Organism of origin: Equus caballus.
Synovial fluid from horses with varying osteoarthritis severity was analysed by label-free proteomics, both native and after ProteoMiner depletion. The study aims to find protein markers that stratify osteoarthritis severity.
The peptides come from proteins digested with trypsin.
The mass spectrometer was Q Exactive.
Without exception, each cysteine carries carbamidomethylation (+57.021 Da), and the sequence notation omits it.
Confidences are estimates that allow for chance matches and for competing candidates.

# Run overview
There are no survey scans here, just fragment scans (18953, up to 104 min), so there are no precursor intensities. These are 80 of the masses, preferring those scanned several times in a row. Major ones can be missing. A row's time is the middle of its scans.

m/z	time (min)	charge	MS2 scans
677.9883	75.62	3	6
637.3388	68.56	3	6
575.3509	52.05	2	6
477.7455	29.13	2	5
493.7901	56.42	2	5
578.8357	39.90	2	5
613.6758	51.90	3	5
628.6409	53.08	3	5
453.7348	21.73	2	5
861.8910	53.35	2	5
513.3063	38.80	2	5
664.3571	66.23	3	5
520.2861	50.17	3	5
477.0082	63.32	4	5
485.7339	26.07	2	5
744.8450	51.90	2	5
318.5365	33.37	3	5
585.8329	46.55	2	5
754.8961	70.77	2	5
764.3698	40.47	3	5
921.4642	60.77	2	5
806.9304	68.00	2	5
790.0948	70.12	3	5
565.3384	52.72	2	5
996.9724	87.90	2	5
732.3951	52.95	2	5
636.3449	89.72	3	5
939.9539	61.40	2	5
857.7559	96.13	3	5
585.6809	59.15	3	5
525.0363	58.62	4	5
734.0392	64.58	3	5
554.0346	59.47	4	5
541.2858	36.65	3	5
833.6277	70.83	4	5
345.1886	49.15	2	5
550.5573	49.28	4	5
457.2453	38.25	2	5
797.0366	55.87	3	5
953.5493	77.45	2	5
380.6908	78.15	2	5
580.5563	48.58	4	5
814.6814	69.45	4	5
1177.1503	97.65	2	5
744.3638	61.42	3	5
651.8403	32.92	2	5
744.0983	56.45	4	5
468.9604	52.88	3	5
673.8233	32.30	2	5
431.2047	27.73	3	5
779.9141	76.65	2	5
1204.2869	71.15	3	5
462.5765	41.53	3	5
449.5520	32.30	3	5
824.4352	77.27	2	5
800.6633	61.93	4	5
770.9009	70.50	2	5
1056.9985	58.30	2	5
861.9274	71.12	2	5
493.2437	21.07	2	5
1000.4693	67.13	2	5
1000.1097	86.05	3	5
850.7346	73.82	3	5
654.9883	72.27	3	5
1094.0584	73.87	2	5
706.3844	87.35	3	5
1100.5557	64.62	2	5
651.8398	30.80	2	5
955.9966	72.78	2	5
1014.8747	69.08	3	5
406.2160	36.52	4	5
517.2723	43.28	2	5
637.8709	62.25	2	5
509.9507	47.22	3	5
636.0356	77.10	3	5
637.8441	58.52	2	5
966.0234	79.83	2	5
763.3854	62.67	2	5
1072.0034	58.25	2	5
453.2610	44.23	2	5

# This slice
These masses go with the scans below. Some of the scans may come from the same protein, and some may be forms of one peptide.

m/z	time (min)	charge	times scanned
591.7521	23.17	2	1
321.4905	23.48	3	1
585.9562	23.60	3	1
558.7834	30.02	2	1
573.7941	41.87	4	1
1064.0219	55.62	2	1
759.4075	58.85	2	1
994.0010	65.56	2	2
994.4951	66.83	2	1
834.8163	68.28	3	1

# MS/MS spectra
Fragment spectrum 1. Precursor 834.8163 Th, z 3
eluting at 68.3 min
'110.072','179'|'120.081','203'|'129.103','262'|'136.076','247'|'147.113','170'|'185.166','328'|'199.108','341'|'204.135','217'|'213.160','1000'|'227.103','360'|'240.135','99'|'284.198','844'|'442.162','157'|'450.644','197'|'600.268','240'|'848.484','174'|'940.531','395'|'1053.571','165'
Potential peptides:
  VLALPEPSPAAPTLRSELELTLGK (fairly confident, 90%)
Source protein: Plectin (PLEC, A0A9L0RSR0)
Peak annotations:
ion	m/z
b2	213.160
b3	284.198
y18 2+	940.531
internal PE	227.103
internal PT	199.108
a2	185.166
y1-H2O	129.103
y2	204.135
y16 2+	848.484
y1	147.113
y20 2+	1053.571
internal PAA	240.135

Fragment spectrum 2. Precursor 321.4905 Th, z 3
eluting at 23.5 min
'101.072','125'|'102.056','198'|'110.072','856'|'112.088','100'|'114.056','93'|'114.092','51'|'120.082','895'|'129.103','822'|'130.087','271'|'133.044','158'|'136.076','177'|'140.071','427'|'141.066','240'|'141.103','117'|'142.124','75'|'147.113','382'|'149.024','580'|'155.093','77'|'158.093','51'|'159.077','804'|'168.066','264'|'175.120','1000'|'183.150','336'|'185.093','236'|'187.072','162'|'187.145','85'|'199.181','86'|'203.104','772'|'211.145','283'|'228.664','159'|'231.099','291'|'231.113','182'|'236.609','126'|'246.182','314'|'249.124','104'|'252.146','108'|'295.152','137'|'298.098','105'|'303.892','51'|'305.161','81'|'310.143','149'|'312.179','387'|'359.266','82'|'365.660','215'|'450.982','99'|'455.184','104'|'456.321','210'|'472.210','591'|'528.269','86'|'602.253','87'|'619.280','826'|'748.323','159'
Potential peptides:
  ITEFCHR (confident, 99%)
Source protein: Protein disulfide-isomerase (P4HB, F7B821)
Peak annotations:
ion	m/z
y1	175.120
immonium F	120.082
immonium H	110.072
y4	619.280
y3	472.210
y2	312.179
y5-H2O 2+	365.660
immonium E	102.056
y5	748.323
immonium C(cam)	133.044
y4 2+	310.143
y2-NH3	295.152
y3 2+	236.609
y3-NH3	455.184
immonium R-NH3	112.088
y4-NH3	602.253
a2	187.145
y1-NH3	158.093

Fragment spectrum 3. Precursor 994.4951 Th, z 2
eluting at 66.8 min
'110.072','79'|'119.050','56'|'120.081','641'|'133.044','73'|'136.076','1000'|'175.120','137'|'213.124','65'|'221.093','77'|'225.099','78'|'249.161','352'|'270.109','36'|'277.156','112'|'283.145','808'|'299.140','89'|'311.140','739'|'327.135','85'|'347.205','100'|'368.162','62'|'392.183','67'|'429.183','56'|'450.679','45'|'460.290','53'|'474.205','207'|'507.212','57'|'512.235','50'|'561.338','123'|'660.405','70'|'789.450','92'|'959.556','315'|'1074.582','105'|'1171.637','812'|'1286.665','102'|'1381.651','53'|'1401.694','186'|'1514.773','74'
Potential peptides:
  FYYIDDPN(deam)GLEVTITAR (confident, 99%)
Source protein: Complement C3 (C3, A0A9L0SDT3)
Peak annotations:
ion	m/z
immonium Y	136.076
y11	1171.637
a2	283.145
b2	311.140
immonium F	120.081
internal YI-CO	249.161
y9	959.556
b3	474.205
y13	1401.694
y1	175.120
y5	561.338
internal YI	277.156
y10	1074.582
y12	1286.665
y3	347.205
y7	789.450
internal YY-CO	299.140
internal YY	327.135
y14	1514.773
y6	660.405
internal YID	392.183
internal YIDD	507.212
y4	460.290
internal PN(deam)GLE	512.235
internal PN(deam)G	270.109

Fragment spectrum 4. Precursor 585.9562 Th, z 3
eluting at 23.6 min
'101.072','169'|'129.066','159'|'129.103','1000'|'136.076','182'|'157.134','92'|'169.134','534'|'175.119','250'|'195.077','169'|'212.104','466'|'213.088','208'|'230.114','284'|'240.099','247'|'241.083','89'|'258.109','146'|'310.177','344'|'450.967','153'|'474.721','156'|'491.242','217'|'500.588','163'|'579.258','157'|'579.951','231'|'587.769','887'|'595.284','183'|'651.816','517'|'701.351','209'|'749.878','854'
Potential peptides:
  QEPVKPEEGRDMANR (confident, 99%)
Source protein: Ras homolog family member A (RHOA, A0A3Q2HPM2)
Peak annotations:
ion	m/z
y10 2+	587.769
y13 2+	749.878
y11 2+	651.816
a2	230.114
y1	175.119
b2-H2O	240.099
prec-H2O 3+	579.951
y4	491.242
y12 2+	701.351
a1	101.072
y10-NH3 2+	579.258
y8 2+	474.721
b2	258.109
b2-NH3	241.083

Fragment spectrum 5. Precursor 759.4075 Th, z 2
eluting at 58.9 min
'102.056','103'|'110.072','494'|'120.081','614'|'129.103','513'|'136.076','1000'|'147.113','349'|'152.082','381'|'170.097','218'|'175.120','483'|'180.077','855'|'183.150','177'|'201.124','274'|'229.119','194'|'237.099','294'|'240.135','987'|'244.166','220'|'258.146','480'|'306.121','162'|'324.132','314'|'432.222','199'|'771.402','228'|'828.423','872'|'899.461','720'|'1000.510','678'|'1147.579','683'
Potential peptides:
  GSLLFTAGPLEQER (confident, 99%)
Source protein: Biliverdin reductase A (BLVRA, A0A9L0T5K6)
Peak annotations:
ion	m/z
b3-H2O	240.135
y7	828.423
y8	899.461
y10	1147.579
y9	1000.510
immonium F	120.081
y1	175.120
b3	258.146
internal SL	201.124
y6	771.402
y3	432.222
immonium E	102.056

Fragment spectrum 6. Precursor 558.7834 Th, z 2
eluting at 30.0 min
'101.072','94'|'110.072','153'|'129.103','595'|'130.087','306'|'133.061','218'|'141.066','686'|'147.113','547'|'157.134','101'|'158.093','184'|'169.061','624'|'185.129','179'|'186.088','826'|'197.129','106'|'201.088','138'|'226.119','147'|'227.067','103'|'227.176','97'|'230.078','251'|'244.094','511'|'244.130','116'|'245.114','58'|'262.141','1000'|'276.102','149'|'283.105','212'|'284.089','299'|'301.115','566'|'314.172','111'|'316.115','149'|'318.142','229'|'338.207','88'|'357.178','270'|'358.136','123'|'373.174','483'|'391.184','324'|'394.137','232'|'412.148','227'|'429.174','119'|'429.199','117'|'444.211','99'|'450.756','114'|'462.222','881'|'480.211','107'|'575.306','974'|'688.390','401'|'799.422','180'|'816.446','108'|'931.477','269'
Potential peptides:
  ANDQILAEDK (confident, 99%)
Source protein: Adenosine kinase (A0A9R1SKR4)
Peak annotations:
ion	m/z
y2	262.141
y5	575.306
y4	462.222
b2	186.088
b2-NH3	169.061
y1-H2O	129.103
b3	301.115
y1	147.113
internal DQ	244.094
y3-H2O	373.174
y6	688.390
y3	391.184
y1-NH3	130.087
b3-NH3	284.089
internal DQI	357.178
y8	931.477
internal ND	230.078
b4-NH3	412.148
b3-H2O	283.105
a2	158.093
y7-NH3	799.422
internal LA	185.129
internal AED	316.115
internal AE	201.088
internal NDQ	358.136
b4	429.174
internal LAED	429.199
y2-H2O	244.130
internal LAE	314.172
y7	816.446
internal LA-CO	157.134
y4-H2O	444.211
internal IL	227.176
immonium Q	101.072
y2-NH3	245.114

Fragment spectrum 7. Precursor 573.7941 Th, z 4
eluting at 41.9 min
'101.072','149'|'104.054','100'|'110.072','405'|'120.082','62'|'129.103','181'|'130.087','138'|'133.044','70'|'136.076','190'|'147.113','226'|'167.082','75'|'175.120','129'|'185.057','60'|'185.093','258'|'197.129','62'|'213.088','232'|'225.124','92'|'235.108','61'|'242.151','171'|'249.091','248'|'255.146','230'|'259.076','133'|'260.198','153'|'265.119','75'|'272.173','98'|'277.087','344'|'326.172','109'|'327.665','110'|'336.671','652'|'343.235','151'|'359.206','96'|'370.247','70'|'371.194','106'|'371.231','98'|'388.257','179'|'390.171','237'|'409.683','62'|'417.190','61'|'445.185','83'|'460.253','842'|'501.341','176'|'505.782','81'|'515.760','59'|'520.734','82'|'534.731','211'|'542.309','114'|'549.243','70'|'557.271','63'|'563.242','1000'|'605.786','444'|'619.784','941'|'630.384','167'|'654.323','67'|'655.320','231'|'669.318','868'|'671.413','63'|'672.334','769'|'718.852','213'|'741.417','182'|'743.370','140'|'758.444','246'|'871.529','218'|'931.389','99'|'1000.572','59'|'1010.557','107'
Potential peptides:
  SGYHQAASEHGLVVIAPDTSPR (confident, 99%)
Source protein: S-formylglutathione hydrolase (ESD, F6XS05)
Peak annotations:
ion	m/z
b11 2+	563.242
b12 2+	619.784
b13 2+	669.318
y4	460.253
y6	672.334
y6 2+	336.671
immonium H	110.072
internal SP	185.093
internal PD	213.088
y2-NH3	255.146
b14 2+	718.852
b10 2+	534.731
immonium Y	136.076
immonium Q	101.072
y7	743.370
y1	175.120
y6-H2O 2+	327.665
b9	931.389
y2	272.173
y3	359.206
b4	445.185
internal SP-H2O	167.082
y6-H2O	654.323
y5-H2O	557.271
a4	417.190
Probably co-isolated: M(ox)ELQEIQLK/2 at m/z 574.31, with y1 147.113, y2 260.198, b2 277.087, y3 388.257, b3 390.171, y4 501.341, y5 630.384, y6 758.444, y7 871.529, y8 1000.572

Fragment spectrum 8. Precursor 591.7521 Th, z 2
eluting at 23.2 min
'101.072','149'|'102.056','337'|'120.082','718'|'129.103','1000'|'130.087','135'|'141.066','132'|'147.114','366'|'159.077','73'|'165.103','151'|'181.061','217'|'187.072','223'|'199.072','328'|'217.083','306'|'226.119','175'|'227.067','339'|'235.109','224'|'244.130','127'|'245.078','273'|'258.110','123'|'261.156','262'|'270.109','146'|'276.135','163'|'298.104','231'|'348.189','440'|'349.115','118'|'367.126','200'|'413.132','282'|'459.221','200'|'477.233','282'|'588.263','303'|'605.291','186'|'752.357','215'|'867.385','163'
Potential peptides:
  EDADFQESNK (confident, 99%)
Source protein: Ceruloplasmin (CP, F6PQ46)
Peak annotations:
ion	m/z
y1-H2O	129.103
immonium F	120.082
y3	348.189
y1	147.114
b2-H2O	227.067
a1	102.056
a2	217.083
y5-NH3	588.263
y4	477.233
b4-H2O	413.132
b2	245.078
y2	261.156
b3-H2O	298.104
internal DA	187.072
y6	752.357
y4-H2O	459.221
y5	605.291
y7	867.385
internal FQ	276.135
immonium Q	101.072
y1-NH3	130.087
y2-NH3	244.130
internal QE	258.110
internal DA-CO	159.077

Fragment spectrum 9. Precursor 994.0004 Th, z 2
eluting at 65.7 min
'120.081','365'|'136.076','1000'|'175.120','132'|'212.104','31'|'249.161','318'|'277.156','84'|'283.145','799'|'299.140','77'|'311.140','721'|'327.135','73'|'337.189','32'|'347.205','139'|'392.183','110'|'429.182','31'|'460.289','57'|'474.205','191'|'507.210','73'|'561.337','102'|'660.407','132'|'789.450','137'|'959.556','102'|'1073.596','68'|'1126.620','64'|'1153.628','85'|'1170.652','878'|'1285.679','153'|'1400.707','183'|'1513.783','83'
Against scan 3, this peptide measures about 0.99 Da lighter. Recurring here: that scan's b3, y1, y3, y4, y5, y6, y7 and y9. Shifted by that mass: scan 3's y10 to 1073.596, y11 to 1170.652, y12 to 1285.679, y13 to 1400.707, y14 to 1513.783.
Potential peptides:
  FYYIDDPNGLEVTITAR (confident, 99%)
Source protein: Complement C3 (C3, A0A9L0SDT3)
Peak annotations:
ion	m/z
immonium Y	136.076
y11	1170.652
a2	283.145
b2	311.140
immonium F	120.081
internal YI-CO	249.161
b3	474.205
y13	1400.707
y12	1285.679
y3	347.205
y7	789.450
y6	660.407
y1	175.120
internal YID	392.183
y9	959.556
y5	561.337
y11-NH3	1153.628
internal YI	277.156
y14	1513.783
internal YY-CO	299.140
internal YIDD	507.210
internal YY	327.135
y10	1073.596
y4	460.289
internal PN	212.104

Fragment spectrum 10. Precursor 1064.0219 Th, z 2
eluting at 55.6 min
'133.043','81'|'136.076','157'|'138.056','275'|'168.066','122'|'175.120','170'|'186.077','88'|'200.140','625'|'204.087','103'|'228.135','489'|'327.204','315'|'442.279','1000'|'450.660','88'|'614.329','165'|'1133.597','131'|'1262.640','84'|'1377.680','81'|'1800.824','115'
Potential peptides:
  NIVYTCNEGYSLVGDPVAR (fairly confident, 90%)
Source protein: Complement component C7 (C7, A0A9L0TLN0)
Peak annotations:
ion	m/z
y4	442.279
a2	200.140
b2	228.135
b3	327.204
y1	175.120
y6	614.329
immonium Y	136.076
y11	1133.597
y16	1800.824
y12	1262.640
immonium C(cam)	133.043

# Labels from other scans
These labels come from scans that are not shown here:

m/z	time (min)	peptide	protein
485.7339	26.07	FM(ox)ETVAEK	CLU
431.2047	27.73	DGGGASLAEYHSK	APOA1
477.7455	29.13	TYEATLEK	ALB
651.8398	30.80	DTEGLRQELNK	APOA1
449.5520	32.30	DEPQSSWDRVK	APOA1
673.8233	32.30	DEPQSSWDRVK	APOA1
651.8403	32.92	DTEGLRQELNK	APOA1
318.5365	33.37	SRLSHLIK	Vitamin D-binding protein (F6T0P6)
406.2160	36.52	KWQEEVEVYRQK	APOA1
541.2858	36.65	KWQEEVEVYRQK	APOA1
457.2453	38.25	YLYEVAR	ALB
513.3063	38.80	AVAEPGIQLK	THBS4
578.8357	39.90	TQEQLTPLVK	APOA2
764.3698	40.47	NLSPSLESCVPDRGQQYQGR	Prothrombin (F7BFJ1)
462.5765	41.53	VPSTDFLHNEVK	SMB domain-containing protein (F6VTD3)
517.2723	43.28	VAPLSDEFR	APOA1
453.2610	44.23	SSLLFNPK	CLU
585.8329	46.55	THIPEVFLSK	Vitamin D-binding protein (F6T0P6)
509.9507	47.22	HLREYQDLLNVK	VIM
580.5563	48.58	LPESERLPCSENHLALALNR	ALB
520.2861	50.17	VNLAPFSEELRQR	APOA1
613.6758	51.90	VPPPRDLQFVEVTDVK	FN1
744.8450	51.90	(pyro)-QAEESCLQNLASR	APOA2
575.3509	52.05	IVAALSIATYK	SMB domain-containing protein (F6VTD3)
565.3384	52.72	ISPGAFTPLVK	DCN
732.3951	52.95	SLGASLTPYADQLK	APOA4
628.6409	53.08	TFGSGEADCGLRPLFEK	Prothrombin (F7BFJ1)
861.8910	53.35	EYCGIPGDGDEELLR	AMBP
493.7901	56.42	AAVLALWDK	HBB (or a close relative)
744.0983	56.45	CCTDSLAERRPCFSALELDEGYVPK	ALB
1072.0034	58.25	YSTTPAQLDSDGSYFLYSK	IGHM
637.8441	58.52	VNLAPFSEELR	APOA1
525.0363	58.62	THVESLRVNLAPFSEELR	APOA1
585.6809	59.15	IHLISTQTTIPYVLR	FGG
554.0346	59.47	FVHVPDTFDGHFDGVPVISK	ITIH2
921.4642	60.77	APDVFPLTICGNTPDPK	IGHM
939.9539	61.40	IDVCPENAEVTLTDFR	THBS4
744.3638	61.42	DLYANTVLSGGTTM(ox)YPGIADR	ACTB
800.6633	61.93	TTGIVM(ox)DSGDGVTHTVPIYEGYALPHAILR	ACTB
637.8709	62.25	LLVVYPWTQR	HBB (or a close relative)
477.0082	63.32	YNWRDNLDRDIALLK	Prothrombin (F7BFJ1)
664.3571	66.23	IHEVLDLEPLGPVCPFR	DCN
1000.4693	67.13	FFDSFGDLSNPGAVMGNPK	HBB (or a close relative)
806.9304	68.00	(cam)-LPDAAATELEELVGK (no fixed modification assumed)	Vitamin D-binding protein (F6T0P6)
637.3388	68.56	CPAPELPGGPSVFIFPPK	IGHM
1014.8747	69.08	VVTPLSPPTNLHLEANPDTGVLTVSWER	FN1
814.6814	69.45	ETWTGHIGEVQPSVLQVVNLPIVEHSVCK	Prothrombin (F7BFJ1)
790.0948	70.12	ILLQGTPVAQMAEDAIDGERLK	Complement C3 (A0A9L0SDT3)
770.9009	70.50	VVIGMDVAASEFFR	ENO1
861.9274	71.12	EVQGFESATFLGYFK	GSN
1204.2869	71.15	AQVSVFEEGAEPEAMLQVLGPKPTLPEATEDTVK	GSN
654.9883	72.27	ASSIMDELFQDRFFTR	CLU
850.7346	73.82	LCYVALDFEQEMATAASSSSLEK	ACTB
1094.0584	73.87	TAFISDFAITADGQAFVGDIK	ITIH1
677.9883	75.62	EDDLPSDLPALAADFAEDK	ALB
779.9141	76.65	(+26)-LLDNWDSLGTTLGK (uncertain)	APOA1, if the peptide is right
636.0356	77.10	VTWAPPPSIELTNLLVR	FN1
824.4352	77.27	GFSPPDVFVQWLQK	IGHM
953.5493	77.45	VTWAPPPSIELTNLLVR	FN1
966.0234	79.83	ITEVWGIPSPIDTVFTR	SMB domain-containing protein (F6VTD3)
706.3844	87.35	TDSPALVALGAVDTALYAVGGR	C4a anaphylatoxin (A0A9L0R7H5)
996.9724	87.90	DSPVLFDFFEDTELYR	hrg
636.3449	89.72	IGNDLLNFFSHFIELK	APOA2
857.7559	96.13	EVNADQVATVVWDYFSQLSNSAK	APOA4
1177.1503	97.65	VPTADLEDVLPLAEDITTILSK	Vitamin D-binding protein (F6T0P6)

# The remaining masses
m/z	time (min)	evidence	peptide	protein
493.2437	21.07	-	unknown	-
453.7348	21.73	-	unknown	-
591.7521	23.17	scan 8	EDADFQESNK	Ceruloplasmin (F6PQ46)
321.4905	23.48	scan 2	ITEFCHR	P4HB
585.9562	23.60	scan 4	QEPVKPEEGRDMANR	RHOA
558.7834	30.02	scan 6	ANDQILAEDK	Adenosine kinase (A0A9R1SKR4)
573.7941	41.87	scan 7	SGYHQAASEHGLVVIAPDTSPR	ESD
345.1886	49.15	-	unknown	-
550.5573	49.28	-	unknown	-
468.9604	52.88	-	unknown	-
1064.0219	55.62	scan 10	NIVYTCNEGYSLVGDPVAR	Complement component C7 (A0A9L0TLN0)
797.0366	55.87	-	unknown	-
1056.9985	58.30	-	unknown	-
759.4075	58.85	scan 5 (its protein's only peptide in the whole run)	GSLLFTAGPLEQER	BLVRA (rests on one peptide)
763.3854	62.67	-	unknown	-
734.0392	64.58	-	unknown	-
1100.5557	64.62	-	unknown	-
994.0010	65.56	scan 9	FYYIDDPNGLEVTITAR	Complement C3 (A0A9L0SDT3)
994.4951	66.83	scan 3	FYYIDDPN(deam)GLEVTITAR	Complement C3 (A0A9L0SDT3)
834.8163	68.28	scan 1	VLALPEPSPAAPTLRSELELTLGK	PLEC
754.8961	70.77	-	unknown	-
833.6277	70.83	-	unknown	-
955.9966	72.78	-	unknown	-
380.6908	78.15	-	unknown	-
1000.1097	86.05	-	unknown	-